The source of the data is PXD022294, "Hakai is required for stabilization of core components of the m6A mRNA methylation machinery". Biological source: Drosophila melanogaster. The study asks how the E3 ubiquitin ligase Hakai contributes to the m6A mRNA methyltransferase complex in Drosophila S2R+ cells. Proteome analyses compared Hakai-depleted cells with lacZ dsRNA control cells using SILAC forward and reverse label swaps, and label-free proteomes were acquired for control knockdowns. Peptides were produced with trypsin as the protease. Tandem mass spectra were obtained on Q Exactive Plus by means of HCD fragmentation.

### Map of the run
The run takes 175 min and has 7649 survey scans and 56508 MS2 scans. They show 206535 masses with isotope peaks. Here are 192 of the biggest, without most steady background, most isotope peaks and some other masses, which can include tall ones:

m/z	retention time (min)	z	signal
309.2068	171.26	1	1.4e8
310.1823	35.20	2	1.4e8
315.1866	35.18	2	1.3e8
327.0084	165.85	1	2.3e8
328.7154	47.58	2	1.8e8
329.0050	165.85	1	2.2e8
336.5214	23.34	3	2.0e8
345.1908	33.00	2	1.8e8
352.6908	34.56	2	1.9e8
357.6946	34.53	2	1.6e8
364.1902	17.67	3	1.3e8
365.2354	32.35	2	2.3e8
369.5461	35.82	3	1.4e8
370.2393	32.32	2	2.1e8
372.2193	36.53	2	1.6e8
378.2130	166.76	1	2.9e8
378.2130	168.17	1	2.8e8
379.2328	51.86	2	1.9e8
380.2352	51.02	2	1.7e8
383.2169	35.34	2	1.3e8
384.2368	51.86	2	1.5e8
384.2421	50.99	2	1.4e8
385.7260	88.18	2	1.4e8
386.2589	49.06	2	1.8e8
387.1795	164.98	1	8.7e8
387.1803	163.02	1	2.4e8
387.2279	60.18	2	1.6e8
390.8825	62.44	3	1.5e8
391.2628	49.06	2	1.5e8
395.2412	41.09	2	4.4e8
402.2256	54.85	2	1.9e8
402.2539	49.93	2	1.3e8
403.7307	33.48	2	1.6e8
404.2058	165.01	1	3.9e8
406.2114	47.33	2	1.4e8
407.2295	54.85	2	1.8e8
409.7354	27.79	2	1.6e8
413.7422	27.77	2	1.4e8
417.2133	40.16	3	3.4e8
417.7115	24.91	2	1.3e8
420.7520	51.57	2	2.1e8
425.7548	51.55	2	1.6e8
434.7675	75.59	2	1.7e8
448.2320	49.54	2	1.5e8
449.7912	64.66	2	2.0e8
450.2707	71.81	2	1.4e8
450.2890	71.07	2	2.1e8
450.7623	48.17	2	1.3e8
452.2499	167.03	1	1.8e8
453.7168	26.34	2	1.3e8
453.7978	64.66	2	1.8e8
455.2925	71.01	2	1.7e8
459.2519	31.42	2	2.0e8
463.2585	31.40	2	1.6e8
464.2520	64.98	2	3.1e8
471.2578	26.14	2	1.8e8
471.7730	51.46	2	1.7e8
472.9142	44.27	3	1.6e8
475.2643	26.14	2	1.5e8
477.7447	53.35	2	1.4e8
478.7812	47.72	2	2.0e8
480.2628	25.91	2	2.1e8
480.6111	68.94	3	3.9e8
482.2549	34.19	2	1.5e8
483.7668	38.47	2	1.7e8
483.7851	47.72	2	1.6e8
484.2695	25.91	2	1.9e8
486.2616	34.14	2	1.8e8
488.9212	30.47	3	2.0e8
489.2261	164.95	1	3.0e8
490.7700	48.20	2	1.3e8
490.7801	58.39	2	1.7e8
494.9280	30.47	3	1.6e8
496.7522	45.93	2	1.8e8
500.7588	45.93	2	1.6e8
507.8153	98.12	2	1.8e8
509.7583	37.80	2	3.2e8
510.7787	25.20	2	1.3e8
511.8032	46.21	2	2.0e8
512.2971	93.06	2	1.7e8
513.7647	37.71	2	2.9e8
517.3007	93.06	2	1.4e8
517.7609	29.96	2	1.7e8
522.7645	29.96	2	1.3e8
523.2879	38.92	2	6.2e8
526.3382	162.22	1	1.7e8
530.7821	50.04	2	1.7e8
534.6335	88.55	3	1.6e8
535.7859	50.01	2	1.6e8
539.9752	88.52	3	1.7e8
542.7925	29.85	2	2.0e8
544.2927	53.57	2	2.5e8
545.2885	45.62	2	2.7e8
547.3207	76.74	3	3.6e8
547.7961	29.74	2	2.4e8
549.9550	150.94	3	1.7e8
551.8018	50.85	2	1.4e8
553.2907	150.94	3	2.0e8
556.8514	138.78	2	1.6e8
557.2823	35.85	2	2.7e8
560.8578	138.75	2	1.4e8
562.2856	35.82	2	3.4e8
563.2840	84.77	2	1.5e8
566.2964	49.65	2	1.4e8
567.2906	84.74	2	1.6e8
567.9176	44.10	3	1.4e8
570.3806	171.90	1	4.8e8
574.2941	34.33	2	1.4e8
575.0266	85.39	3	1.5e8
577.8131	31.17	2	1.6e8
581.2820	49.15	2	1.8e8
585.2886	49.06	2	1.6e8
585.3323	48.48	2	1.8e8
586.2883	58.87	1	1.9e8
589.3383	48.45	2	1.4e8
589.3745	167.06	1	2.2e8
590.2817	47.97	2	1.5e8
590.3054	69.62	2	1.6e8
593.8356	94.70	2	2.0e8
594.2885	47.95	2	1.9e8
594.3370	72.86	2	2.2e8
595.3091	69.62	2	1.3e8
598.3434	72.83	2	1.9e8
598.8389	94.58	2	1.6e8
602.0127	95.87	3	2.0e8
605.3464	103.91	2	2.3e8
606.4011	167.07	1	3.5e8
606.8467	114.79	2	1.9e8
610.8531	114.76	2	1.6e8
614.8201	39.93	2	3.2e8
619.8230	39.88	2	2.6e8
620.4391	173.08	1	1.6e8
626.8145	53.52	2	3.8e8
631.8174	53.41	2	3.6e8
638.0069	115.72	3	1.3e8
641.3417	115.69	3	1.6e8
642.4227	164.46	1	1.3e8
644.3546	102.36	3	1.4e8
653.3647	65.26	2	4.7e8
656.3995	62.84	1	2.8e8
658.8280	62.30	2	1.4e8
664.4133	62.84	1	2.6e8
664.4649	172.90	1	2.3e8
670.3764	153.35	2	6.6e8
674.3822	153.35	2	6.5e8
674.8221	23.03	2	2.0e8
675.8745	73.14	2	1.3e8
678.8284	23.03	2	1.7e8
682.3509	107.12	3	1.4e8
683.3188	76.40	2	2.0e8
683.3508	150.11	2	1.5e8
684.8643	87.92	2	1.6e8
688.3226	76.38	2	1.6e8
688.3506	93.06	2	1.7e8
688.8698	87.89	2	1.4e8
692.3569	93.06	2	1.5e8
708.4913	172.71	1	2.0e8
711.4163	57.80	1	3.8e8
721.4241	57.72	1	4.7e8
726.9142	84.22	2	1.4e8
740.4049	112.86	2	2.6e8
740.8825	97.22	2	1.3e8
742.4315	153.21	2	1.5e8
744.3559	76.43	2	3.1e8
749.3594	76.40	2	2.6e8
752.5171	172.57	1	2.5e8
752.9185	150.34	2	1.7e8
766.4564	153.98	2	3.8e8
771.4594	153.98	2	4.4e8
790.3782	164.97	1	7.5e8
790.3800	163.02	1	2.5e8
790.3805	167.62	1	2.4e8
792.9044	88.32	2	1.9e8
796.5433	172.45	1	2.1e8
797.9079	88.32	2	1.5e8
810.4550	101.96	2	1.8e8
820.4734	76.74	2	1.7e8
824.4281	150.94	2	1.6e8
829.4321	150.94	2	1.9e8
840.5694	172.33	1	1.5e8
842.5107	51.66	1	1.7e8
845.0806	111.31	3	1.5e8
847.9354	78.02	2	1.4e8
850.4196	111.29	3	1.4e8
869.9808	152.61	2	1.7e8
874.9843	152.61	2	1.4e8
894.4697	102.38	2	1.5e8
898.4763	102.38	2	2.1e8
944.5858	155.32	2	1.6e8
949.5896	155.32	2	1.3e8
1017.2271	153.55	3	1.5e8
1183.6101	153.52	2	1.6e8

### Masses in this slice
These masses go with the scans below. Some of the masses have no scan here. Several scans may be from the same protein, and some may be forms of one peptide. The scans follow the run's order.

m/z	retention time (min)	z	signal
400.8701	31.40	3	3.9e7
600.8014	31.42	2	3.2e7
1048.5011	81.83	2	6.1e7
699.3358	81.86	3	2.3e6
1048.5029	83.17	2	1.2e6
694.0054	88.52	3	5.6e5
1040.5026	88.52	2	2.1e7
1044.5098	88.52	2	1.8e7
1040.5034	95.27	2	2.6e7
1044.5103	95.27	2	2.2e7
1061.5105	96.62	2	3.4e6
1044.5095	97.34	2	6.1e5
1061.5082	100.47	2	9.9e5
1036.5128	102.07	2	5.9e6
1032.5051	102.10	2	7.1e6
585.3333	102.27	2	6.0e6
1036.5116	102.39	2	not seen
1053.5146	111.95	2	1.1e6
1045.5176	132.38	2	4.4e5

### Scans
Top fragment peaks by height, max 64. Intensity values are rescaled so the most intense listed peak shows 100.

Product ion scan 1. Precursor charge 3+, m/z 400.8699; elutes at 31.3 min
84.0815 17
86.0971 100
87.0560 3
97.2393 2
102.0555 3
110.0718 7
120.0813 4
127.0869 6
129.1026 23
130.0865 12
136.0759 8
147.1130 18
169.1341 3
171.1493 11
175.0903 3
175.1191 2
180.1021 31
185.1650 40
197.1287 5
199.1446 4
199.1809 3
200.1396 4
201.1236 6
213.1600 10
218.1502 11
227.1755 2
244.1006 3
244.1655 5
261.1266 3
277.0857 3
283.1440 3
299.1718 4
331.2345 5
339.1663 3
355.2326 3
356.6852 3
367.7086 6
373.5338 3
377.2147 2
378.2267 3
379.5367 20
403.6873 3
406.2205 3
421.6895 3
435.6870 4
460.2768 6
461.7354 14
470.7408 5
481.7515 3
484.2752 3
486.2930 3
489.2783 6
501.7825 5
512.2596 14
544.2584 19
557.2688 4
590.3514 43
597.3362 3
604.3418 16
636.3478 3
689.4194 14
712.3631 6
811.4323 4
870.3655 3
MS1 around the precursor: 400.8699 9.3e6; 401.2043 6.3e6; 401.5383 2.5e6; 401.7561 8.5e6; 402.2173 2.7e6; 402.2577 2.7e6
Best hit: LM(+15.99)EVDHEIAK
Confidence: secure, 99%
Protein: T-complex protein 1 subunit epsilon (CCT5, Q7KKI0)
Ions assigned:
84.0815 17 imm K-NH3
86.0971 100 imm L/I
87.0560 3 n/a
97.2393 2 n/a
102.0555 3 imm E
110.0718 7 imm H
120.0813 4 n/a
127.0869 6 n/a
129.1026 23 y(1)-H2O
130.0865 12 y(1)-NH3
136.0759 8 n/a
147.1130 18 y(1)
169.1341 3 n/a
171.1493 11 n/a
175.0903 3 n/a
175.1191 2 n/a
180.1021 31 n/a
185.1650 40 n/a
197.1287 5 b(2)-CH4SO
199.1446 4 n/a
199.1809 3 n/a
200.1396 4 y(2)-H2O
201.1236 6 y(2)-NH3
213.1600 10 n/a
218.1502 11 y(2)
227.1755 2 n/a
244.1006 3 n/a
244.1655 5 n/a
261.1266 3 b(2)
277.0857 3 n/a
283.1440 3 n/a
299.1718 4 y(5)++
331.2345 5 y(3)
339.1663 3 n/a
355.2326 3 n/a
356.6852 3 y(6)++
367.7086 6 n/a
373.5338 3 n/a
377.2147 2 n/a
378.2267 3 n/a
379.5367 20 parent-CH4SO+++
403.6873 3 n/a
406.2205 3 y(7)++
421.6895 3 n/a
435.6870 4 b(7)++
460.2768 6 y(4)
461.7354 14 y(8)-H2O++
470.7408 5 y(8)++
481.7515 3 n/a
484.2752 3 n/a
486.2930 3 n/a
489.2783 6 n/a
501.7825 5 n/a
512.2596 14 y(9)-CH4SO++
544.2584 19 y(9)++
557.2688 4 n/a
590.3514 43 n/a
597.3362 3 y(5)
604.3418 16 n/a
636.3478 3 n/a
689.4194 14 n/a
712.3631 6 y(6)
811.4323 4 y(7)
870.3655 3 b(7)

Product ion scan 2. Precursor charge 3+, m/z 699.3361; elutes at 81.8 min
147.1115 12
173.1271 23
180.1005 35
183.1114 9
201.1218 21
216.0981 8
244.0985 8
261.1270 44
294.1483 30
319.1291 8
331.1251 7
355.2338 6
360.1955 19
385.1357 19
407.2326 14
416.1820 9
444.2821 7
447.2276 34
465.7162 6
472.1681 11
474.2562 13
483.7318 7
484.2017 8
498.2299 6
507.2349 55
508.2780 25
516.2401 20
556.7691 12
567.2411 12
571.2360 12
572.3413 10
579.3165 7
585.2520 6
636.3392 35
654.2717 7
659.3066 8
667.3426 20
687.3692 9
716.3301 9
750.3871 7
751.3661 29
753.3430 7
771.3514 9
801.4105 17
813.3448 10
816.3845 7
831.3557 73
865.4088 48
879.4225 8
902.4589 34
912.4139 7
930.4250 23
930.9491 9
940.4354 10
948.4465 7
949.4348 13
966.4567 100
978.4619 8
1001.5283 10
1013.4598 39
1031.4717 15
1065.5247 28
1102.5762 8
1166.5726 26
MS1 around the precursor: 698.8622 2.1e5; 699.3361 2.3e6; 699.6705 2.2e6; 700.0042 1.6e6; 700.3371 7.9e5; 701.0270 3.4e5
Best hit: IM(+15.99)VSPDGDVTVTNDGATIM(+15.99)K
Confidence: secure, 99%
Protein: T-complex protein 1 subunit epsilon (CCT5, Q7KKI0)
Ions assigned:
147.1115 12 y(1)
173.1271 23 internal VT-CO
180.1005 35 n/a
183.1114 9 internal VT-H2O
201.1218 21 internal VT
216.0981 8 internal TN
244.0985 8 n/a
261.1270 44 b(2)
294.1483 30 y(2)
319.1291 8 n/a
331.1251 7 internal TND
355.2338 6 n/a
360.1955 19 b(3)
385.1357 19 internal PDGD
407.2326 14 y(3)
416.1820 9 n/a
444.2821 7 y(4)-CH4SO
447.2276 34 b(4)
465.7162 6 n/a
472.1681 11 n/a
474.2562 13 n/a
483.7318 7 y(9)++
484.2017 8 internal PDGDV
498.2299 6 n/a
507.2349 55 n/a
508.2780 25 y(4)
516.2401 20 n/a
556.7691 12 n/a
567.2411 12 n/a
571.2360 12 n/a
572.3413 10 y(6)-CH4SO
579.3165 7 y(5)
585.2520 6 internal PDGDVT
636.3392 35 y(6)
654.2717 7 n/a
659.3066 8 b(6)
667.3426 20 n/a
687.3692 9 y(7)-CH4SO
716.3301 9 b(7)
750.3871 7 n/a
751.3661 29 y(7)
753.3430 7 n/a
771.3514 9 n/a
801.4105 17 y(8)-CH4SO
813.3448 10 b(8)-H2O
816.3845 7 y(16)-H2O++
831.3557 73 b(8)
865.4088 48 y(8)
879.4225 8 n/a
902.4589 34 y(9)-CH4SO
912.4139 7 b(9)-H2O
930.4250 23 b(9)
930.9491 9 n/a
940.4354 10 n/a
948.4465 7 y(9)-H2O
949.4348 13 y(9)-NH3
966.4567 100 y(9)
978.4619 8 n/a
1001.5283 10 y(10)-CH4SO
1013.4598 39 b(10)-H2O
1031.4717 15 b(10)
1065.5247 28 y(10)
1102.5762 8 y(11)-CH4SO
1166.5726 26 y(11)

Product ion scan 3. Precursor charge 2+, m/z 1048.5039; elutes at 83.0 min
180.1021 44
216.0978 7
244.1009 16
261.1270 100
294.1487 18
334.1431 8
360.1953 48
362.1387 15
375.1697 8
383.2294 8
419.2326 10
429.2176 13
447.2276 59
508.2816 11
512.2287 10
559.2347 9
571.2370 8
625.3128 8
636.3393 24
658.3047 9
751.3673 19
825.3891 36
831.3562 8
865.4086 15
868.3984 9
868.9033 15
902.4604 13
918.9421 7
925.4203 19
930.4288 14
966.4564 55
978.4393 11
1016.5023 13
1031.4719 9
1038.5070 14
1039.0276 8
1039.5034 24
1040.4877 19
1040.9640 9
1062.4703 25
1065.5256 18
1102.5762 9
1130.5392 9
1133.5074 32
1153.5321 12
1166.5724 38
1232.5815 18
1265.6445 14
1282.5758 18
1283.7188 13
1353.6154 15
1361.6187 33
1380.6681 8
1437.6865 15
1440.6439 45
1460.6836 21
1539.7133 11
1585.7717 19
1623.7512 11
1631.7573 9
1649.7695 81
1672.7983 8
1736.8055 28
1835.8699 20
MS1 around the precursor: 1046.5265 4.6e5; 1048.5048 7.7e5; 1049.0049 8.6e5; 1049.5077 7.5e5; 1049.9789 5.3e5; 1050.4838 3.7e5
The same neutral mass as scan 2, at another charge. Recurring here: scan 2's y(2), y(4), y(6), y(7), y(8), y(9), y(10) and y(11).
Best hit: IM(+15.99)VSPDGDVTVTNDGATIM(+15.99)K
Confidence: secure, 99%
Protein: T-complex protein 1 subunit epsilon (CCT5, Q7KKI0)
Ions assigned:
180.1021 44 n/a
216.0978 7 internal TN
244.1009 16 n/a
261.1270 100 b(2)
294.1487 18 y(2)
334.1431 8 internal M(+15.99)VS
360.1953 48 b(3)
362.1387 15 n/a
375.1697 8 n/a
383.2294 8 b(4)-CH4SO
419.2326 10 a(4)
429.2176 13 b(4)-H2O
447.2276 59 b(4)
508.2816 11 y(4)
512.2287 10 n/a
559.2347 9 n/a
571.2370 8 n/a
625.3128 8 n/a
636.3393 24 y(6)
658.3047 9 n/a
751.3673 19 y(7)
825.3891 36 y(16)++
831.3562 8 b(8)
865.4086 15 y(8)
868.3984 9 n/a
868.9033 15 y(17)++
902.4604 13 y(9)-CH4SO
918.9421 7 n/a
925.4203 19 n/a
930.4288 14 b(9)
966.4564 55 y(9)
978.4393 11 n/a
1016.5023 13 parent-CH4SO++
1031.4719 9 b(10)
1038.5070 14 n/a
1039.0276 8 n/a
1039.5034 24 parent-H2O++
1040.4877 19 n/a
1040.9640 9 n/a
1062.4703 25 n/a
1065.5256 18 y(10)
1102.5762 9 y(11)-CH4SO
1130.5392 9 b(11)
1133.5074 32 n/a
1153.5321 12 n/a
1166.5724 38 y(11)
1232.5815 18 n/a
1265.6445 14 y(12)
1282.5758 18 n/a
1283.7188 13 n/a
1353.6154 15 n/a
1361.6187 33 n/a
1380.6681 8 y(13)
1437.6865 15 y(14)
1440.6439 45 n/a
1460.6836 21 n/a
1539.7133 11 n/a
1585.7717 19 y(16)-CH4SO
1623.7512 11 n/a
1631.7573 9 y(16)-H2O
1649.7695 81 y(16)
1672.7983 8 y(17)-CH4SO
1736.8055 28 y(17)
1835.8699 20 y(18)

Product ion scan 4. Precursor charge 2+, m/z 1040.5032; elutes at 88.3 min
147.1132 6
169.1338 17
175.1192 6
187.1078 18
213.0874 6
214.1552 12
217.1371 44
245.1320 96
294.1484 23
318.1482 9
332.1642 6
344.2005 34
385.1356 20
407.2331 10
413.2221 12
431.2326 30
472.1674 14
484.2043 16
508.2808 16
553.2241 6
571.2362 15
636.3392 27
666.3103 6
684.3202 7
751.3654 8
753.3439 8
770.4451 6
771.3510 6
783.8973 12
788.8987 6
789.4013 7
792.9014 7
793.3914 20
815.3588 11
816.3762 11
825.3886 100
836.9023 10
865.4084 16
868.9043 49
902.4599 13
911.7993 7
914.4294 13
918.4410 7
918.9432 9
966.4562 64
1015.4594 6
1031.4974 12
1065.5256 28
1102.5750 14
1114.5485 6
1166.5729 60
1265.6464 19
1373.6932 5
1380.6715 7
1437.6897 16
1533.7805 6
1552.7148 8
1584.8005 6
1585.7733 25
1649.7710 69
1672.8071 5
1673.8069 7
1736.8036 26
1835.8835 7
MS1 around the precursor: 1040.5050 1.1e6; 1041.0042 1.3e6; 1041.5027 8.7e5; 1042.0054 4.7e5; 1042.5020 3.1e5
Against scan 2, the neutral mass is about 15.99 Da lighter. Shared peaks include that scan's y(3), y(4), y(6), y(7), y(8), y(9), y(10) and y(11). Shifted by that mass: scan 2's b(2) to 245.1320, b(3) to 344.2005, b(4) to 431.2326, b(8) to 815.3588, b(9) to 914.4294.
Best hit: IMVSPDGDVTVTNDGATIM(+15.99)K
Confidence: secure, 99%
Protein: T-complex protein 1 subunit epsilon (CCT5, Q7KKI0)
Ions assigned:
147.1132 6 y(1)
169.1338 17 n/a
175.1192 6 n/a
187.1078 18 internal VS
213.0874 6 internal PD
214.1552 12 n/a
217.1371 44 a(2)
245.1320 96 b(2)
294.1484 23 y(2)
318.1482 9 internal MVS
332.1642 6 n/a
344.2005 34 b(3)
385.1356 20 internal PDGD
407.2331 10 y(3)
413.2221 12 b(4)-H2O
431.2326 30 b(4)
472.1674 14 n/a
484.2043 16 internal PDGDV
508.2808 16 y(4)
553.2241 6 n/a
571.2362 15 n/a
636.3392 27 y(6)
666.3103 6 n/a
684.3202 7 n/a
751.3654 8 y(7)
753.3439 8 n/a
770.4451 6 n/a
771.3510 6 n/a
783.8973 12 n/a
788.8987 6 n/a
789.4013 7 n/a
792.9014 7 n/a
793.3914 20 y(16)-CH4SO++
815.3588 11 b(8)
816.3762 11 y(16)-H2O++
825.3886 100 y(16)++
836.9023 10 y(17)-CH4SO++
865.4084 16 y(8)
868.9043 49 y(17)++
902.4599 13 y(9)-CH4SO
911.7993 7 n/a
914.4294 13 b(9)
918.4410 7 y(18)++
918.9432 9 y(18)++ M+1
966.4562 64 y(9)
1015.4594 6 n/a
1031.4974 12 parent-H2O++
1065.5256 28 y(10)
1102.5750 14 y(11)-CH4SO
1114.5485 6 b(11)
1166.5729 60 y(11)
1265.6464 19 y(12)
1373.6932 5 y(14)-CH4SO
1380.6715 7 y(13)
1437.6897 16 y(14)
1533.7805 6 n/a
1552.7148 8 y(15)
1584.8005 6 n/a
1585.7733 25 y(16)-CH4SO
1649.7710 69 y(16)
1672.8071 5 y(17)-CH4SO
1673.8069 7 y(17)-CH4SO M+1
1736.8036 26 y(17)
1835.8835 7 y(18)

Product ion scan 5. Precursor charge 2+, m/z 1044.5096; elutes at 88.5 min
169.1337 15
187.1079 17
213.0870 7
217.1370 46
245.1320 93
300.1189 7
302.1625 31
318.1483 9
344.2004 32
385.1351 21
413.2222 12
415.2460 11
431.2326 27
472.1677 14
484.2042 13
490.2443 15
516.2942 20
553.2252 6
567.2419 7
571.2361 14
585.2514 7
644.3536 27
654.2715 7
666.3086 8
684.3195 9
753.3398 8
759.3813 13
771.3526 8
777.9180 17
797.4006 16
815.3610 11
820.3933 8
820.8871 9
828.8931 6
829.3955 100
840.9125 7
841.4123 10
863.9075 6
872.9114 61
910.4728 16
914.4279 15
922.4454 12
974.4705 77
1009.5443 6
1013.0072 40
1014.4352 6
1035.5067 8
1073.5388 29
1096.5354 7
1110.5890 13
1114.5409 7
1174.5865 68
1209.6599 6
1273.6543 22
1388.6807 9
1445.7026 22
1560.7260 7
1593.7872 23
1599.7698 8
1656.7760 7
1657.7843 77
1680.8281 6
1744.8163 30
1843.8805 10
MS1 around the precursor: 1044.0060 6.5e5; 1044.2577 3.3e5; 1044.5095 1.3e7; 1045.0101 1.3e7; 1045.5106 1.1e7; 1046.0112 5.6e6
Against scan 4, the neutral mass is about 8.01 Da heavier. Shared peaks include scan 4's b(2), b(3), b(4), b(8), b(9) and b(11). Moved by the same mass: that scan's y(2) to 302.1625, y(3) to 415.2460, y(4) to 516.2942, y(6) to 644.3536, y(7) to 759.3813.
Best hit: IMVSPDGDVTVTNDGATIM(+15.99)K(+8.01)
Confidence: secure, 99%
Protein: T-complex protein 1 subunit epsilon (CCT5, Q7KKI0)
Ions assigned:
169.1337 15 n/a
187.1079 17 internal VS
213.0870 7 internal PD
217.1370 46 a(2)
245.1320 93 b(2)
300.1189 7 internal SPD
302.1625 31 y(2)
318.1483 9 internal MVS
344.2004 32 b(3)
385.1351 21 internal PDGD
413.2222 12 b(4)-H2O
415.2460 11 y(3)
431.2326 27 b(4)
472.1677 14 n/a
484.2042 13 internal PDGDV
490.2443 15 n/a
516.2942 20 y(4)
553.2252 6 n/a
567.2419 7 n/a
571.2361 14 n/a
585.2514 7 internal PDGDVT
644.3536 27 y(6)
654.2715 7 n/a
666.3086 8 n/a
684.3195 9 n/a
753.3398 8 n/a
759.3813 13 y(7)
771.3526 8 n/a
777.9180 17 n/a
797.4006 16 y(16)-CH4SO++
815.3610 11 b(8)
820.3933 8 y(16)-H2O++
820.8871 9 y(16)-NH3++
828.8931 6 n/a
829.3955 100 y(16)++
840.9125 7 y(17)-CH4SO++
841.4123 10 y(17)-CH4SO++ M+1
863.9075 6 y(17)-H2O++
872.9114 61 y(17)++
910.4728 16 y(9)-CH4SO
914.4279 15 b(9)
922.4454 12 y(18)++
974.4705 77 y(9)
1009.5443 6 y(10)-CH4SO
1013.0072 40 n/a
1014.4352 6 n/a
1035.5067 8 parent-H2O++
1073.5388 29 y(10)
1096.5354 7 b(11)-H2O
1110.5890 13 y(11)-CH4SO
1114.5409 7 b(11)
1174.5865 68 y(11)
1209.6599 6 y(12)-CH4SO
1273.6543 22 y(12)
1388.6807 9 y(13)
1445.7026 22 y(14)
1560.7260 7 y(15)
1593.7872 23 y(16)-CH4SO
1599.7698 8 n/a
1656.7760 7 n/a
1657.7843 77 y(16)
1680.8281 6 n/a
1744.8163 30 y(17)
1843.8805 10 y(18)

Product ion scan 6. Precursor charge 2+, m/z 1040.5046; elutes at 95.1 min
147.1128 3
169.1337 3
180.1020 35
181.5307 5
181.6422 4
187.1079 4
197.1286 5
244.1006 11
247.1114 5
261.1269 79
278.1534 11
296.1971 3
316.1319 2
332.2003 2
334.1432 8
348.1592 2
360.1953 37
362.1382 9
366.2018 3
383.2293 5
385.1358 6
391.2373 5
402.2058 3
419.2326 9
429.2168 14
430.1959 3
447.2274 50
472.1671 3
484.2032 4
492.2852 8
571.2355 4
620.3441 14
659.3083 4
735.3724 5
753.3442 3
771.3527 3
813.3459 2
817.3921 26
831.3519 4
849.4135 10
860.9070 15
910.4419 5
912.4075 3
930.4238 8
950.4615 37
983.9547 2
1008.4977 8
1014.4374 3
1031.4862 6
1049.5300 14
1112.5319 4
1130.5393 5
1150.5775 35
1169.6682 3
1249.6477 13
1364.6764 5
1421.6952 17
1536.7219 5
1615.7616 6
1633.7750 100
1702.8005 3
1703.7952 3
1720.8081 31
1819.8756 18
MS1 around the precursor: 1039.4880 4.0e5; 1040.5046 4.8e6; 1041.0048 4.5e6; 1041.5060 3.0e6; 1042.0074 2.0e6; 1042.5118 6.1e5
Against scan 2, this peptide measures about 15.99 Da lighter. The peaks in common include that scan's b(2), b(3), b(4), b(6), b(8), b(9) and y(1). Shifted by that mass: scan 2's y(2) to 278.1534, y(3) to 391.2373, y(4) to 492.2852, y(6) to 620.3441, y(7) to 735.3724.
Best hit: IM(+15.99)VSPDGDVTVTNDGATIMK
Confidence: secure, 99%
Protein: T-complex protein 1 subunit epsilon (CCT5, Q7KKI0)
Ions assigned:
147.1128 3 y(1)
169.1337 3 n/a
180.1020 35 n/a
181.5307 5 n/a
181.6422 4 n/a
187.1079 4 internal VS
197.1286 5 b(2)-CH4SO
244.1006 11 n/a
247.1114 5 internal M(+15.99)V
261.1269 79 b(2)
278.1534 11 y(2)
296.1971 3 b(3)-CH4SO
316.1319 2 internal M(+15.99)VS-H2O
332.2003 2 a(3)
334.1432 8 internal M(+15.99)VS
348.1592 2 n/a
360.1953 37 b(3)
362.1382 9 n/a
366.2018 3 n/a
383.2293 5 b(4)-CH4SO
385.1358 6 internal PDGD
391.2373 5 y(3)
402.2058 3 n/a
419.2326 9 a(4)
429.2168 14 b(4)-H2O
430.1959 3 internal VTND
447.2274 50 b(4)
472.1671 3 n/a
484.2032 4 internal PDGDV
492.2852 8 y(4)
571.2355 4 n/a
620.3441 14 y(6)
659.3083 4 b(6)
735.3724 5 y(7)
753.3442 3 n/a
771.3527 3 n/a
813.3459 2 b(8)-H2O
817.3921 26 y(16)++
831.3519 4 b(8)
849.4135 10 y(8)
860.9070 15 y(17)++
910.4419 5 y(18)++
912.4075 3 b(9)-H2O
930.4238 8 b(9)
950.4615 37 y(9)
983.9547 2 y(19)++
1008.4977 8 parent-CH4SO++
1014.4374 3 n/a
1031.4862 6 n/a
1049.5300 14 y(10)
1112.5319 4 b(11)-H2O
1130.5393 5 b(11)
1150.5775 35 y(11)
1169.6682 3 n/a
1249.6477 13 y(12)
1364.6764 5 y(13)
1421.6952 17 y(14)
1536.7219 5 y(15)
1615.7616 6 y(16)-H2O
1633.7750 100 y(16)
1702.8005 3 y(17)-H2O
1703.7952 3 y(17)-NH3
1720.8081 31 y(17)
1819.8756 18 y(18)

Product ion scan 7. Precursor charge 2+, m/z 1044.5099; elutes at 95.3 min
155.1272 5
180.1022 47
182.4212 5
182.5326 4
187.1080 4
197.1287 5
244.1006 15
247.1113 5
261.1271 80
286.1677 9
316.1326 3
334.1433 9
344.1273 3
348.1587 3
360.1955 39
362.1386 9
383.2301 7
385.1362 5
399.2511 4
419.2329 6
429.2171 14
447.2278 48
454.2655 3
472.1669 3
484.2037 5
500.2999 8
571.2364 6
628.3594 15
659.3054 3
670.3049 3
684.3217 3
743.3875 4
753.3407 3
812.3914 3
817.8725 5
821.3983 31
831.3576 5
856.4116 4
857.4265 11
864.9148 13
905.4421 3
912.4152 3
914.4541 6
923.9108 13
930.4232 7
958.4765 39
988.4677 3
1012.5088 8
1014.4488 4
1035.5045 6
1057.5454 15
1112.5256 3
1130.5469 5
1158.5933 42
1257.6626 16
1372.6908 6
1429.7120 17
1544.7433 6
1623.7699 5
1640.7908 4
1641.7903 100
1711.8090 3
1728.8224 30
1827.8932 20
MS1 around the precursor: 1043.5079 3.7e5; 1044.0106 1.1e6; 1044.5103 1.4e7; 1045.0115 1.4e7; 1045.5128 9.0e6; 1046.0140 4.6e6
Relative to scan 2, this peptide measures about 7.98 Da lighter. Shared peaks include scan 2's b(2), b(3), b(4), b(6), b(8) and b(9). Shifted by that mass: that scan's y(2) to 286.1677, y(3) to 399.2511, y(4) to 500.2999, y(6) to 628.3594, y(7) to 743.3875.
Best hit: IM(+15.99)VSPDGDVTVTNDGATIMK(+8.01)
Confidence: secure, 99%
Protein: T-complex protein 1 subunit epsilon (CCT5, Q7KKI0)
Ions assigned:
155.1272 5 y(1)
180.1022 47 n/a
182.4212 5 n/a
182.5326 4 n/a
187.1080 4 internal VS
197.1287 5 b(2)-CH4SO
244.1006 15 n/a
247.1113 5 internal M(+15.99)V
261.1271 80 b(2)
286.1677 9 y(2)
316.1326 3 internal M(+15.99)VS-H2O
334.1433 9 internal M(+15.99)VS
344.1273 3 n/a
348.1587 3 n/a
360.1955 39 b(3)
362.1386 9 n/a
383.2301 7 b(4)-CH4SO
385.1362 5 internal PDGD
399.2511 4 y(3)
419.2329 6 a(4)
429.2171 14 b(4)-H2O
447.2278 48 b(4)
454.2655 3 n/a
472.1669 3 n/a
484.2037 5 internal PDGDV
500.2999 8 y(4)
571.2364 6 n/a
628.3594 15 y(6)
659.3054 3 b(6)
670.3049 3 n/a
684.3217 3 n/a
743.3875 4 y(7)
753.3407 3 n/a
812.3914 3 y(16)-H2O++
817.8725 5 n/a
821.3983 31 y(16)++
831.3576 5 b(8)
856.4116 4 n/a
857.4265 11 y(8)
864.9148 13 y(17)++
905.4421 3 y(18)-H2O++
912.4152 3 b(9)-H2O
914.4541 6 y(18)++
923.9108 13 n/a
930.4232 7 b(9)
958.4765 39 y(9)
988.4677 3 n/a
1012.5088 8 parent-CH4SO++
1014.4488 4 n/a
1035.5045 6 parent-H2O++
1057.5454 15 y(10)
1112.5256 3 b(11)-H2O
1130.5469 5 b(11)
1158.5933 42 y(11)
1257.6626 16 y(12)
1372.6908 6 y(13)
1429.7120 17 y(14)
1544.7433 6 y(15)
1623.7699 5 y(16)-H2O
1640.7908 4 n/a
1641.7903 100 y(16)
1711.8090 3 y(17)-NH3
1728.8224 30 y(17)
1827.8932 20 y(18)

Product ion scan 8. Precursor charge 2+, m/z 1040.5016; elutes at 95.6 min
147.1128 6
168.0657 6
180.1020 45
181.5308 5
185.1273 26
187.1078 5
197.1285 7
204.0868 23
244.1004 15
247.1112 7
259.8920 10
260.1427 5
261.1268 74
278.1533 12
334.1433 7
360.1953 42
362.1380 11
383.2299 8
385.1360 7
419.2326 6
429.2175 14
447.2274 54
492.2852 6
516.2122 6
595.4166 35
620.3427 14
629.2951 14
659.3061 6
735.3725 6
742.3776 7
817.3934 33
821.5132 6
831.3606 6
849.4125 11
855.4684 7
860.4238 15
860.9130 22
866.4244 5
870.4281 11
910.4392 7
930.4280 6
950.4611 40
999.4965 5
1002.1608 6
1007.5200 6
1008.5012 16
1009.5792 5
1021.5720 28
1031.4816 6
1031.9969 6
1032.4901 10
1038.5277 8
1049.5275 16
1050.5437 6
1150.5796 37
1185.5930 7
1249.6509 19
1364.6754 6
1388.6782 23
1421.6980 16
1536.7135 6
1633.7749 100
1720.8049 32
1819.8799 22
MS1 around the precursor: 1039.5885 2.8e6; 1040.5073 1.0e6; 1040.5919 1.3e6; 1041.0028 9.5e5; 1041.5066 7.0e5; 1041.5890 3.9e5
Same precursor as scan 6. The peaks in common include that scan's y(14), y(15), y(16), y(16)++, y(17), y(17)++, y(18) and y(18)++.
Best hit: IM(+15.99)VSPDGDVTVTNDGATIMK
Confidence: secure, 99%
Protein: T-complex protein 1 subunit epsilon (CCT5, Q7KKI0)
Ions assigned:
147.1128 6 y(1)
168.0657 6 n/a
180.1020 45 n/a
181.5308 5 n/a
185.1273 26 n/a
187.1078 5 internal VS
197.1285 7 b(2)-CH4SO
204.0868 23 n/a
244.1004 15 n/a
247.1112 7 internal M(+15.99)V
259.8920 10 n/a
260.1427 5 y(2)-H2O
261.1268 74 b(2)
278.1533 12 y(2)
334.1433 7 internal M(+15.99)VS
360.1953 42 b(3)
362.1380 11 n/a
383.2299 8 b(4)-CH4SO
385.1360 7 internal PDGD
419.2326 6 a(4)
429.2175 14 b(4)-H2O
447.2274 54 b(4)
492.2852 6 y(4)
516.2122 6 n/a
595.4166 35 n/a
620.3427 14 y(6)
629.2951 14 n/a
659.3061 6 b(6)
735.3725 6 y(7)
742.3776 7 n/a
817.3934 33 y(16)++
821.5132 6 n/a
831.3606 6 b(8)
849.4125 11 y(8)
855.4684 7 n/a
860.4238 15 n/a
860.9130 22 y(17)++
866.4244 5 b(9)-CH4SO
870.4281 11 n/a
910.4392 7 y(18)++
930.4280 6 b(9)
950.4611 40 y(9)
999.4965 5 n/a
1002.1608 6 n/a
1007.5200 6 n/a
1008.5012 16 parent-CH4SO++
1009.5792 5 n/a
1021.5720 28 n/a
1031.4816 6 b(10)
1031.9969 6 parent-NH3++
1032.4901 10 parent-NH3++ M+1
1038.5277 8 n/a
1049.5275 16 y(10)
1050.5437 6 n/a
1150.5796 37 y(11)
1185.5930 7 n/a
1249.6509 19 y(12)
1364.6754 6 y(13)
1388.6782 23 n/a
1421.6980 16 y(14)
1536.7135 6 y(15)
1633.7749 100 y(16)
1720.8049 32 y(17)
1819.8799 22 y(18)

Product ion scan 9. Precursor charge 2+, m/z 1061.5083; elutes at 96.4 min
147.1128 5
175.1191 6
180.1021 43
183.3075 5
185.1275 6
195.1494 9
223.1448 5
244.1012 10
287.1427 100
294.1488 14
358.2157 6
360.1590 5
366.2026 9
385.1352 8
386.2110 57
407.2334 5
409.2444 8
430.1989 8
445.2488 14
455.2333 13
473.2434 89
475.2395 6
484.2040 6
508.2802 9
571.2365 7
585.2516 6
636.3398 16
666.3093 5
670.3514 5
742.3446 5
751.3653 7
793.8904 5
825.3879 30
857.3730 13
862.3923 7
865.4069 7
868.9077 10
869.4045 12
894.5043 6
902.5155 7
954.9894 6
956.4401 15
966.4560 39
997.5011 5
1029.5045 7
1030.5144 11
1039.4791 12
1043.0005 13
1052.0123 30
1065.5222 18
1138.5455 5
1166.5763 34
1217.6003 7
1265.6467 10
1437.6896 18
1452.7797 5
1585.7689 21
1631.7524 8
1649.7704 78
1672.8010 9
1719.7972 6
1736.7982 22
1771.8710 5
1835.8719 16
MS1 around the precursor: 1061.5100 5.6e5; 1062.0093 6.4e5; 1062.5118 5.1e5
Compared with scan 3, this peptide measures about 26.01 Da heavier. Recurring here: that scan's y(11), y(12), y(14), y(16), y(16)++, y(17), y(17)++ and y(18). Moved by the same mass: scan 3's b(2) to 287.1427, b(3) to 386.2110, b(4) to 473.2434, b(8) to 857.3730, b(9) to 956.4401.
Best hit: (+42.01)-IMVSPDGDVTVTNDGATIM(+15.99)K
Confidence: probable, 85%
Protein: T-complex protein 1 subunit epsilon (CCT5, Q7KKI0)
Ions assigned:
147.1128 5 y(1)
175.1191 6 n/a
180.1021 43 n/a
183.3075 5 n/a
185.1275 6 n/a
195.1494 9 n/a
223.1448 5 n/a
244.1012 10 n/a
287.1427 100 b(2)
294.1488 14 y(2)
358.2157 6 a(3)
360.1590 5 n/a
366.2026 9 n/a
385.1352 8 internal PDGD
386.2110 57 b(3)
407.2334 5 y(3)
409.2444 8 n/a
430.1989 8 n/a
445.2488 14 a(4)
455.2333 13 b(4)-H2O
473.2434 89 b(4)
475.2395 6 n/a
484.2040 6 internal PDGDV
508.2802 9 y(4)
571.2365 7 n/a
585.2516 6 internal PDGDVT
636.3398 16 y(6)
666.3093 5 n/a
670.3514 5 n/a
742.3446 5 b(7)
751.3653 7 y(7)
793.8904 5 n/a
825.3879 30 y(16)++
857.3730 13 b(8)
862.3923 7 n/a
865.4069 7 y(8)
868.9077 10 y(17)++
869.4045 12 y(17)++ M+1
894.5043 6 n/a
902.5155 7 n/a
954.9894 6 n/a
956.4401 15 b(9)
966.4560 39 y(9)
997.5011 5 n/a
1029.5045 7 parent-CH4SO++
1030.5144 11 n/a
1039.4791 12 b(10)-H2O
1043.0005 13 n/a
1052.0123 30 n/a
1065.5222 18 y(10)
1138.5455 5 b(11)-H2O
1166.5763 34 y(11)
1217.6003 7 n/a
1265.6467 10 y(12)
1437.6896 18 y(14)
1452.7797 5 n/a
1585.7689 21 y(16)-CH4SO
1631.7524 8 y(16)-H2O
1649.7704 78 y(16)
1672.8010 9 y(17)-CH4SO
1719.7972 6 n/a
1736.7982 22 y(17)
1771.8710 5 y(18)-CH4SO
1835.8719 16 y(18)

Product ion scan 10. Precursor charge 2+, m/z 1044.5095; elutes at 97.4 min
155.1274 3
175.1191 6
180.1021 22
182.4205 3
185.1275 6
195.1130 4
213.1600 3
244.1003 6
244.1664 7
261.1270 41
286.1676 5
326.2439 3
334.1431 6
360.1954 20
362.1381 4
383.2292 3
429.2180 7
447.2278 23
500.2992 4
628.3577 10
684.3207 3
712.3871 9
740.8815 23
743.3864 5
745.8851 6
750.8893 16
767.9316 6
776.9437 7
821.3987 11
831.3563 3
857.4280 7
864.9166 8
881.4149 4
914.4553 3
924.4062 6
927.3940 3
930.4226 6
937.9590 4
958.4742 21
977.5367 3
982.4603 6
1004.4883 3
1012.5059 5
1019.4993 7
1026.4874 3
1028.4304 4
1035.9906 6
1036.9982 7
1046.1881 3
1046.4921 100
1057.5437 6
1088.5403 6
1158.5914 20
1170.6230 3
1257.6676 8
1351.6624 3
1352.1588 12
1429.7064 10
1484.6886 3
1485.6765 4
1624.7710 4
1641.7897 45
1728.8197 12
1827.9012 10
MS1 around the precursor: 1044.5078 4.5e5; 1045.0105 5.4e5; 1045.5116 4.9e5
Same precursor as scan 7, but 2 min later. Shared peaks include scan 7's y(12), y(14), y(16), y(16)++, y(17), y(17)++, y(18) and y(18)++.
Best hit: IM(+15.99)VSPDGDVTVTNDGATIMK(+8.01)
Confidence: secure, 99%
Protein: T-complex protein 1 subunit epsilon (CCT5, Q7KKI0)
Ions assigned:
155.1274 3 y(1)
175.1191 6 n/a
180.1021 22 n/a
182.4205 3 n/a
185.1275 6 n/a
195.1130 4 n/a
213.1600 3 n/a
244.1003 6 n/a
244.1664 7 n/a
261.1270 41 b(2)
286.1676 5 y(2)
326.2439 3 n/a
334.1431 6 internal M(+15.99)VS
360.1954 20 b(3)
362.1381 4 n/a
383.2292 3 b(4)-CH4SO
429.2180 7 b(4)-H2O
447.2278 23 b(4)
500.2992 4 y(4)
628.3577 10 y(6)
684.3207 3 n/a
712.3871 9 n/a
740.8815 23 n/a
743.3864 5 y(7)
745.8851 6 n/a
750.8893 16 n/a
767.9316 6 n/a
776.9437 7 n/a
821.3987 11 y(16)++
831.3563 3 b(8)
857.4280 7 y(8)
864.9166 8 y(17)++
881.4149 4 n/a
914.4553 3 y(18)++
924.4062 6 n/a
927.3940 3 n/a
930.4226 6 b(9)
937.9590 4 n/a
958.4742 21 y(9)
977.5367 3 n/a
982.4603 6 n/a
1004.4883 3 n/a
1012.5059 5 parent-CH4SO++
1019.4993 7 n/a
1026.4874 3 n/a
1028.4304 4 n/a
1035.9906 6 parent-NH3++
1036.9982 7 n/a
1046.1881 3 n/a
1046.4921 100 n/a
1057.5437 6 y(10)
1088.5403 6 n/a
1158.5914 20 y(11)
1170.6230 3 n/a
1257.6676 8 y(12)
1351.6624 3 n/a
1352.1588 12 n/a
1429.7064 10 y(14)
1484.6886 3 n/a
1485.6765 4 n/a
1624.7710 4 y(16)-NH3
1641.7897 45 y(16)
1728.8197 12 y(17)
1827.9012 10 y(18)

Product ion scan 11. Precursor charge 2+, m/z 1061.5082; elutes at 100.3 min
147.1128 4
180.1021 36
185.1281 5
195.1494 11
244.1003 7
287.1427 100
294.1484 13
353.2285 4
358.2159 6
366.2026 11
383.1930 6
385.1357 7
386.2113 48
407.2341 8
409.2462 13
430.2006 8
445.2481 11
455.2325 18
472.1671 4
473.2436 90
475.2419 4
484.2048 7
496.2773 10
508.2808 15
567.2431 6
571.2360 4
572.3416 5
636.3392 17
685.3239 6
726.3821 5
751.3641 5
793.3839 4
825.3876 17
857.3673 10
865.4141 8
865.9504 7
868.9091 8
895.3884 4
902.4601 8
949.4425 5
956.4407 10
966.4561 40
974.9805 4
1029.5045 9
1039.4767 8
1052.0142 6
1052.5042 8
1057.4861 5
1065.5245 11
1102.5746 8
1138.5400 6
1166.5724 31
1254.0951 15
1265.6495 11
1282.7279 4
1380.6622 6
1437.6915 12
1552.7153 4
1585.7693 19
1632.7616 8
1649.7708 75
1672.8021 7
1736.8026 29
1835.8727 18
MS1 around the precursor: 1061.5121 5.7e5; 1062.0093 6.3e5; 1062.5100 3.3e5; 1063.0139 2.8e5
Same precursor as scan 9, but 4 min later. The peaks in common include scan 9's y(11), y(12), y(14), y(16), y(16)++, y(17), y(17)++ and y(18).
Best hit: (+42.01)-IMVSPDGDVTVTNDGATIM(+15.99)K
Confidence: favoured, 70%
Protein: T-complex protein 1 subunit epsilon (CCT5, Q7KKI0), if the peptide is right
Ions assigned:
147.1128 4 y(1)
180.1021 36 n/a
185.1281 5 n/a
195.1494 11 n/a
244.1003 7 n/a
287.1427 100 b(2)
294.1484 13 y(2)
353.2285 4 n/a
358.2159 6 a(3)
366.2026 11 n/a
383.1930 6 n/a
385.1357 7 internal PDGD
386.2113 48 b(3)
407.2341 8 y(3)
409.2462 13 n/a
430.2006 8 n/a
445.2481 11 a(4)
455.2325 18 b(4)-H2O
472.1671 4 n/a
473.2436 90 b(4)
475.2419 4 n/a
484.2048 7 internal PDGDV
496.2773 10 n/a
508.2808 15 y(4)
567.2431 6 n/a
571.2360 4 n/a
572.3416 5 y(6)-CH4SO
636.3392 17 y(6)
685.3239 6 b(6)
726.3821 5 n/a
751.3641 5 y(7)
793.3839 4 n/a
825.3876 17 y(16)++
857.3673 10 b(8)
865.4141 8 y(8)
865.9504 7 n/a
868.9091 8 y(17)++
895.3884 4 n/a
902.4601 8 y(9)-CH4SO
949.4425 5 n/a
956.4407 10 b(9)
966.4561 40 y(9)
974.9805 4 n/a
1029.5045 9 parent-CH4SO++
1039.4767 8 b(10)-H2O
1052.0142 6 n/a
1052.5042 8 parent-H2O++
1057.4861 5 b(10)
1065.5245 11 y(10)
1102.5746 8 y(11)-CH4SO
1138.5400 6 b(11)-H2O
1166.5724 31 y(11)
1254.0951 15 n/a
1265.6495 11 y(12)
1282.7279 4 n/a
1380.6622 6 y(13)
1437.6915 12 y(14)
1552.7153 4 y(15)
1585.7693 19 y(16)-CH4SO
1632.7616 8 n/a
1649.7708 75 y(16)
1672.8021 7 y(17)-CH4SO
1736.8026 29 y(17)
1835.8727 18 y(18)

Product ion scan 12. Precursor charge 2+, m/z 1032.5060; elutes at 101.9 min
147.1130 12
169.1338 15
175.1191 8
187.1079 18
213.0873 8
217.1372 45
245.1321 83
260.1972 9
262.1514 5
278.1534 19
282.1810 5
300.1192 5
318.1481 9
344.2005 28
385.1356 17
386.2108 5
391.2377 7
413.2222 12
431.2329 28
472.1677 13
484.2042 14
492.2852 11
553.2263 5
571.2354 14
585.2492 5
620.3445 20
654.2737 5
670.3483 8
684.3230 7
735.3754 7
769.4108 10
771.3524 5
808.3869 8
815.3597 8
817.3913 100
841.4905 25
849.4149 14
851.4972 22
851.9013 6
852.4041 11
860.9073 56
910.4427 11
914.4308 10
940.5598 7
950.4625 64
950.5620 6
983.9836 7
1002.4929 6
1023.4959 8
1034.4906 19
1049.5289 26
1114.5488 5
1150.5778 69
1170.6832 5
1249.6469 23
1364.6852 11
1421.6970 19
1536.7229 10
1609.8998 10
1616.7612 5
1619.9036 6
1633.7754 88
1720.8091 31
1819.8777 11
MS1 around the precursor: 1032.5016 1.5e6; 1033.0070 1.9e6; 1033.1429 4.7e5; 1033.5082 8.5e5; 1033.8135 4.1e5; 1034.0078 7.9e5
Against scan 8, this peptide measures about 15.99 Da lighter. Recurring here: that scan's y(14), y(15), y(16), y(16)++, y(17), y(17)++, y(18) and y(18)++. Moved by the same mass: that scan's b(2) to 245.1321, b(3) to 344.2005, b(4) to 431.2329, b(8) to 815.3597, b(9) to 914.4308.
Best hit: IMVSPDGDVTVTNDGATIMK
Confidence: secure, 99%
Protein: T-complex protein 1 subunit epsilon (CCT5, Q7KKI0)
Ions assigned:
147.1130 12 y(1)
169.1338 15 n/a
175.1191 8 n/a
187.1079 18 internal VS
213.0873 8 internal PD
217.1372 45 a(2)
245.1321 83 b(2)
260.1972 9 n/a
262.1514 5 n/a
278.1534 19 y(2)
282.1810 5 n/a
300.1192 5 internal SPD
318.1481 9 internal MVS
344.2005 28 b(3)
385.1356 17 internal PDGD
386.2108 5 n/a
391.2377 7 y(3)
413.2222 12 b(4)-H2O
431.2329 28 b(4)
472.1677 13 n/a
484.2042 14 internal PDGDV
492.2852 11 y(4)
553.2263 5 n/a
571.2354 14 n/a
585.2492 5 internal PDGDVT
620.3445 20 y(6)
654.2737 5 n/a
670.3483 8 n/a
684.3230 7 n/a
735.3754 7 y(7)
769.4108 10 n/a
771.3524 5 n/a
808.3869 8 y(16)-H2O++
815.3597 8 b(8)
817.3913 100 y(16)++
841.4905 25 n/a
849.4149 14 y(8)
851.4972 22 n/a
851.9013 6 y(17)-H2O++
852.4041 11 y(17)-H2O++ M+1
860.9073 56 y(17)++
910.4427 11 y(18)++
914.4308 10 b(9)
940.5598 7 n/a
950.4625 64 y(9)
950.5620 6 n/a
983.9836 7 n/a
1002.4929 6 n/a
1023.4959 8 parent-H2O++
1034.4906 19 n/a
1049.5289 26 y(10)
1114.5488 5 b(11)
1150.5778 69 y(11)
1170.6832 5 n/a
1249.6469 23 y(12)
1364.6852 11 y(13)
1421.6970 19 y(14)
1536.7229 10 y(15)
1609.8998 10 n/a
1616.7612 5 y(16)-NH3
1619.9036 6 n/a
1633.7754 88 y(16)
1720.8091 31 y(17)
1819.8777 11 y(18)

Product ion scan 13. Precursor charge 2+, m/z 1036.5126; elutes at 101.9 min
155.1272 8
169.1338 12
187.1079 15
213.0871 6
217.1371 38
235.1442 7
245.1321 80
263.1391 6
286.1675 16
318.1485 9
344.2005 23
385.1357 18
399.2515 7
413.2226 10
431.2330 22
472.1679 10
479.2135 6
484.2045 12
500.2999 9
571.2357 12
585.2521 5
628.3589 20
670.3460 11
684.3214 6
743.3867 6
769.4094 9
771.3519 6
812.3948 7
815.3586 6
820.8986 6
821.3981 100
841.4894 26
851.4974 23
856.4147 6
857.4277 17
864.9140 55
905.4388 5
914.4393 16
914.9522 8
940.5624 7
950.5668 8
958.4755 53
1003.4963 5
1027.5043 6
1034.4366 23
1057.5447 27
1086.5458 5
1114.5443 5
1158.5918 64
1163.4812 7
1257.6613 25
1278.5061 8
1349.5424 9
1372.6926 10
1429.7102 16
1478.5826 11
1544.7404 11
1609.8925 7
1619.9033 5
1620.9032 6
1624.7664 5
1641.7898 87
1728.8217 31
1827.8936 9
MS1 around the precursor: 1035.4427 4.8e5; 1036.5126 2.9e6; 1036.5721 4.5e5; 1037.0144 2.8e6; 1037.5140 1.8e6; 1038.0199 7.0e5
Against scan 12, this peptide measures about 8.01 Da heavier. The peaks in common include scan 12's b(2), b(3), b(4), b(8) and b(11). Shifted by that mass: that scan's y(1) to 155.1272, y(2) to 286.1675, y(3) to 399.2515, y(4) to 500.2999, y(6) to 628.3589.
Best hit: IMVSPDGDVTVTNDGATIMK(+8.01)
Confidence: secure, 99%
Protein: T-complex protein 1 subunit epsilon (CCT5, Q7KKI0)
Ions assigned:
155.1272 8 y(1)
169.1338 12 n/a
187.1079 15 internal VS
213.0871 6 internal PD
217.1371 38 a(2)
235.1442 7 n/a
245.1321 80 b(2)
263.1391 6 n/a
286.1675 16 y(2)
318.1485 9 internal MVS
344.2005 23 b(3)
385.1357 18 internal PDGD
399.2515 7 y(3)
413.2226 10 b(4)-H2O
431.2330 22 b(4)
472.1679 10 n/a
479.2135 6 n/a
484.2045 12 internal PDGDV
500.2999 9 y(4)
571.2357 12 n/a
585.2521 5 internal PDGDVT
628.3589 20 y(6)
670.3460 11 n/a
684.3214 6 n/a
743.3867 6 y(7)
769.4094 9 n/a
771.3519 6 n/a
812.3948 7 y(16)-H2O++
815.3586 6 b(8)
820.8986 6 n/a
821.3981 100 y(16)++
841.4894 26 n/a
851.4974 23 n/a
856.4147 6 n/a
857.4277 17 y(8)
864.9140 55 y(17)++
905.4388 5 y(18)-H2O++
914.4393 16 n/a
914.9522 8 n/a
940.5624 7 n/a
950.5668 8 n/a
958.4755 53 y(9)
1003.4963 5 n/a
1027.5043 6 parent-H2O++
1034.4366 23 n/a
1057.5447 27 y(10)
1086.5458 5 a(11)
1114.5443 5 b(11)
1158.5918 64 y(11)
1163.4812 7 n/a
1257.6613 25 y(12)
1278.5061 8 n/a
1349.5424 9 n/a
1372.6926 10 y(13)
1429.7102 16 y(14)
1478.5826 11 n/a
1544.7404 11 y(15)
1609.8925 7 n/a
1619.9033 5 n/a
1620.9032 6 n/a
1624.7664 5 y(16)-NH3
1641.7898 87 y(16)
1728.8217 31 y(17)
1827.8936 9 y(18)

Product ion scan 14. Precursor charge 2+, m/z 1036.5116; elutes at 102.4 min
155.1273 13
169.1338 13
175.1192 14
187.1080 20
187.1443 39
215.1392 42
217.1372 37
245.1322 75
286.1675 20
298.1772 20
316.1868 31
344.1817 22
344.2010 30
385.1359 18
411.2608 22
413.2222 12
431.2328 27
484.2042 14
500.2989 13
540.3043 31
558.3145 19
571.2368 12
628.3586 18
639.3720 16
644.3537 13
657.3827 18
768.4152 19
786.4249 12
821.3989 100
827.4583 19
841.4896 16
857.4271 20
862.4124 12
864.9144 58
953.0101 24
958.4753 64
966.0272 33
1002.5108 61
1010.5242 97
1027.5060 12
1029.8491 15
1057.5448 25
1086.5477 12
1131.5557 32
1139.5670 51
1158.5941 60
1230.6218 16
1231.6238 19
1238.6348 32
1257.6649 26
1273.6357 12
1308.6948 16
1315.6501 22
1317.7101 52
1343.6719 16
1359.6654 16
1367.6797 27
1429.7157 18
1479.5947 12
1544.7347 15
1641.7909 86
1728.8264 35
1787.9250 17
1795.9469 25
The same precursor as scan 13 and at about the same time. Shared peaks include that scan's y(11), y(12), y(14), y(15), y(16), y(16)++, y(17) and y(17)++.
Best hit: IMVSPDGDVTVTNDGATIMK(+8.01)
Confidence: secure, 99%
Protein: T-complex protein 1 subunit epsilon (CCT5, Q7KKI0)
Ions assigned:
155.1273 13 y(1)
169.1338 13 n/a
175.1192 14 n/a
187.1080 20 internal VS
187.1443 39 internal TI-CO
215.1392 42 internal TI
217.1372 37 a(2)
245.1322 75 b(2)
286.1675 20 y(2)
298.1772 20 n/a
316.1868 31 n/a
344.1817 22 n/a
344.2010 30 b(3)
385.1359 18 internal PDGD
411.2608 22 n/a
413.2222 12 b(4)-H2O
431.2328 27 b(4)
484.2042 14 internal PDGDV
500.2989 13 y(4)
540.3043 31 n/a
558.3145 19 n/a
571.2368 12 n/a
628.3586 18 y(6)
639.3720 16 n/a
644.3537 13 n/a
657.3827 18 n/a
768.4152 19 n/a
786.4249 12 n/a
821.3989 100 y(16)++
827.4583 19 n/a
841.4896 16 n/a
857.4271 20 y(8)
862.4124 12 n/a
864.9144 58 y(17)++
953.0101 24 n/a
958.4753 64 y(9)
966.0272 33 n/a
1002.5108 61 n/a
1010.5242 97 n/a
1027.5060 12 parent-H2O++
1029.8491 15 n/a
1057.5448 25 y(10)
1086.5477 12 n/a
1131.5557 32 n/a
1139.5670 51 n/a
1158.5941 60 y(11)
1230.6218 16 n/a
1231.6238 19 n/a
1238.6348 32 n/a
1257.6649 26 y(12)
1273.6357 12 n/a
1308.6948 16 n/a
1315.6501 22 n/a
1317.7101 52 n/a
1343.6719 16 n/a
1359.6654 16 n/a
1367.6797 27 n/a
1429.7157 18 y(14)
1479.5947 12 n/a
1544.7347 15 y(15)
1641.7909 86 y(16)
1728.8264 35 y(17)
1787.9250 17 n/a
1795.9469 25 n/a

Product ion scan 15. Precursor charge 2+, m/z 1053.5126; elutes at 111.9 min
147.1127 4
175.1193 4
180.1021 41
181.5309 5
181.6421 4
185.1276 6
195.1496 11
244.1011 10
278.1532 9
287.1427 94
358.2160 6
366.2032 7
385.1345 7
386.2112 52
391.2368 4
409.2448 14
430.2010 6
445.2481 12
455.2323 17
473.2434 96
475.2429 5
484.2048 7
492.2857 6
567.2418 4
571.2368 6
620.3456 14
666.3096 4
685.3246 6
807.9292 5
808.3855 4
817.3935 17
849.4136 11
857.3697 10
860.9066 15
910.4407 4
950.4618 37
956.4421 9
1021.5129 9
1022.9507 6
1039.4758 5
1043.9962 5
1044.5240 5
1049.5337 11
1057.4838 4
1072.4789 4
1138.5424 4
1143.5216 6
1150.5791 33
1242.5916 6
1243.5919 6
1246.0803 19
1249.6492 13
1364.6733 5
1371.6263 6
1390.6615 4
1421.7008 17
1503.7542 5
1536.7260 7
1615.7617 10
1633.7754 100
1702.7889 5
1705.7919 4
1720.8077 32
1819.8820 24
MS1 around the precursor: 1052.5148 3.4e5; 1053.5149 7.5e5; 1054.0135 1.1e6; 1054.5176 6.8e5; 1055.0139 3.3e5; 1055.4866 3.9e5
Against scan 6, the neutral mass is about 26.02 Da heavier. The peaks in common include scan 6's y(14), y(15), y(16), y(16)++, y(17), y(17)++, y(18) and y(18)++. Shifted by that mass: that scan's b(2) to 287.1427, b(3) to 386.2112, b(4) to 473.2434, b(6) to 685.3246, b(8) to 857.3697.
Best hit: (+26.02)-IM(+15.99)VSPDGDVTVTNDGATIMK
Confidence: probable, 85%
Protein: T-complex protein 1 subunit epsilon (CCT5, Q7KKI0)
Ions assigned:
147.1127 4 y(1)
175.1193 4 n/a
180.1021 41 n/a
181.5309 5 n/a
181.6421 4 n/a
185.1276 6 n/a
195.1496 11 n/a
244.1011 10 n/a
278.1532 9 y(2)
287.1427 94 b(2)
358.2160 6 a(3)
366.2032 7 n/a
385.1345 7 internal PDGD
386.2112 52 b(3)
391.2368 4 y(3)
409.2448 14 b(4)-CH4SO
430.2010 6 n/a
445.2481 12 a(4)
455.2323 17 b(4)-H2O
473.2434 96 b(4)
475.2429 5 n/a
484.2048 7 internal PDGDV
492.2857 6 y(4)
567.2418 4 n/a
571.2368 6 n/a
620.3456 14 y(6)
666.3096 4 n/a
685.3246 6 b(6)
807.9292 5 n/a
808.3855 4 y(16)-H2O++
817.3935 17 y(16)++
849.4136 11 y(8)
857.3697 10 b(8)
860.9066 15 y(17)++
910.4407 4 y(18)++
950.4618 37 y(9)
956.4421 9 b(9)
1021.5129 9 parent-CH4SO++
1022.9507 6 n/a
1039.4758 5 b(10)-H2O
1043.9962 5 n/a
1044.5240 5 n/a
1049.5337 11 y(10)
1057.4838 4 b(10)
1072.4789 4 n/a
1138.5424 4 b(11)-H2O
1143.5216 6 n/a
1150.5791 33 y(11)
1242.5916 6 n/a
1243.5919 6 n/a
1246.0803 19 n/a
1249.6492 13 y(12)
1364.6733 5 y(13)
1371.6263 6 n/a
1390.6615 4 n/a
1421.7008 17 y(14)
1503.7542 5 n/a
1536.7260 7 y(15)
1615.7617 10 y(16)-H2O
1633.7754 100 y(16)
1702.7889 5 y(17)-H2O
1705.7919 4 n/a
1720.8077 32 y(17)
1819.8820 24 y(18)

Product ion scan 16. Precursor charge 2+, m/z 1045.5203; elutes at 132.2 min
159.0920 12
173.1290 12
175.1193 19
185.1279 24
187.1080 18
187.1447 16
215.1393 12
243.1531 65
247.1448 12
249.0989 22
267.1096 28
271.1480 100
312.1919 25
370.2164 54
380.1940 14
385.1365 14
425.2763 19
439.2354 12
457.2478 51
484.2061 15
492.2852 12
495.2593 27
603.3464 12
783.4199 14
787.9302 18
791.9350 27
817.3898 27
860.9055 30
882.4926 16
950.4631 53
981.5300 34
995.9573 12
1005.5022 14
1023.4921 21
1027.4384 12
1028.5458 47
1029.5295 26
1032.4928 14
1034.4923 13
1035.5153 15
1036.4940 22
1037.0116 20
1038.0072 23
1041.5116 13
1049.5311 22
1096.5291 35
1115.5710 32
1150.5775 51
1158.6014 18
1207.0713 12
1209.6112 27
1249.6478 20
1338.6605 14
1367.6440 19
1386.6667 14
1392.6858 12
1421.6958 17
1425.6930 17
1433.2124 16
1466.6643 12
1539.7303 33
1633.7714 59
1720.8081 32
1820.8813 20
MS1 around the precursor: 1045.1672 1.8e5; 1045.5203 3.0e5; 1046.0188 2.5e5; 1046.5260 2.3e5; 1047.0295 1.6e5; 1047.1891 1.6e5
Best hit: (+26.02)-IMVSPDGDVTVTNDGATIMK
Confidence: uncertain, 40%
Protein: T-complex protein 1 subunit epsilon (CCT5, Q7KKI0), if the peptide is right
Ions assigned:
159.0920 12 n/a
173.1290 12 n/a
175.1193 19 n/a
185.1279 24 n/a
187.1080 18 internal VS
187.1447 16 internal TI-CO
215.1393 12 internal TI
243.1531 65 a(2)
247.1448 12 n/a
249.0989 22 n/a
267.1096 28 n/a
271.1480 100 b(2)
312.1919 25 n/a
370.2164 54 b(3)
380.1940 14 n/a
385.1365 14 internal PDGD
425.2763 19 n/a
439.2354 12 b(4)-H2O
457.2478 51 b(4)
484.2061 15 internal PDGDV
492.2852 12 y(4)
495.2593 27 n/a
603.3464 12 n/a
783.4199 14 n/a
787.9302 18 n/a
791.9350 27 n/a
817.3898 27 y(16)++
860.9055 30 y(17)++
882.4926 16 n/a
950.4631 53 y(9)
981.5300 34 n/a
995.9573 12 n/a
1005.5022 14 n/a
1023.4921 21 b(10)-H2O
1027.4384 12 n/a
1028.5458 47 n/a
1029.5295 26 n/a
1032.4928 14 n/a
1034.4923 13 n/a
1035.5153 15 n/a
1036.4940 22 n/a
1037.0116 20 n/a
1038.0072 23 n/a
1041.5116 13 n/a
1049.5311 22 y(10)
1096.5291 35 n/a
1115.5710 32 n/a
1150.5775 51 y(11)
1158.6014 18 n/a
1207.0713 12 n/a
1209.6112 27 n/a
1249.6478 20 y(12)
1338.6605 14 n/a
1367.6440 19 n/a
1386.6667 14 n/a
1392.6858 12 n/a
1421.6958 17 y(14)
1425.6930 17 n/a
1433.2124 16 n/a
1466.6643 12 n/a
1539.7303 33 n/a
1633.7714 59 y(16)
1720.8081 32 y(17)
1820.8813 20 n/a

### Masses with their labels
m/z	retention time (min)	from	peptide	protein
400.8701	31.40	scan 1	LM(+15.99)EVDHEIAK	CCT5
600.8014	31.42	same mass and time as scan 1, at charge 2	LM(+15.99)EVDHEIAK	CCT5
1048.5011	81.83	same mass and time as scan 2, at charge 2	IM(+15.99)VSPDGDVTVTNDGATIM(+15.99)K	CCT5
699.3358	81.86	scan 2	IM(+15.99)VSPDGDVTVTNDGATIM(+15.99)K	CCT5
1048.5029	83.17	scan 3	IM(+15.99)VSPDGDVTVTNDGATIM(+15.99)K	CCT5
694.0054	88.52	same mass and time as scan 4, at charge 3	IMVSPDGDVTVTNDGATIM(+15.99)K	CCT5
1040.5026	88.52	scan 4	IMVSPDGDVTVTNDGATIM(+15.99)K	CCT5
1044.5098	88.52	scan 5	IMVSPDGDVTVTNDGATIM(+15.99)K(+8.01)	CCT5
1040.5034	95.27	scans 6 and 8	IM(+15.99)VSPDGDVTVTNDGATIMK	CCT5
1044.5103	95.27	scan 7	IM(+15.99)VSPDGDVTVTNDGATIMK(+8.01)	CCT5
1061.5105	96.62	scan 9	(+42.01)-IMVSPDGDVTVTNDGATIM(+15.99)K	CCT5
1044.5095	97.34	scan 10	IM(+15.99)VSPDGDVTVTNDGATIMK(+8.01)	CCT5
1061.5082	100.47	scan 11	(+42.01)-IMVSPDGDVTVTNDGATIM(+15.99)K (uncertain)	CCT5, if the peptide is right
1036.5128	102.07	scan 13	IMVSPDGDVTVTNDGATIMK(+8.01)	CCT5
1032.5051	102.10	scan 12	IMVSPDGDVTVTNDGATIMK	CCT5
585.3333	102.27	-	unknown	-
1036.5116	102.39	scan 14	IMVSPDGDVTVTNDGATIMK(+8.01)	CCT5
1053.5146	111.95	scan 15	(+26.02)-IM(+15.99)VSPDGDVTVTNDGATIMK	CCT5
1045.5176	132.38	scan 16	(+26.02)-IMVSPDGDVTVTNDGATIMK (only a guess)	CCT5, if the peptide is right

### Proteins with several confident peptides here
- Scans 1, 2, 3, 4, 5, 6, 7, 8, 9, 10, 12, 13, 14 and 15: 2 peptides of T-complex protein 1 subunit epsilon (CCT5, Q7KKI0). These scans cover residues 61-90 of its 542 residues. Scans 11 and 16 may belong here too.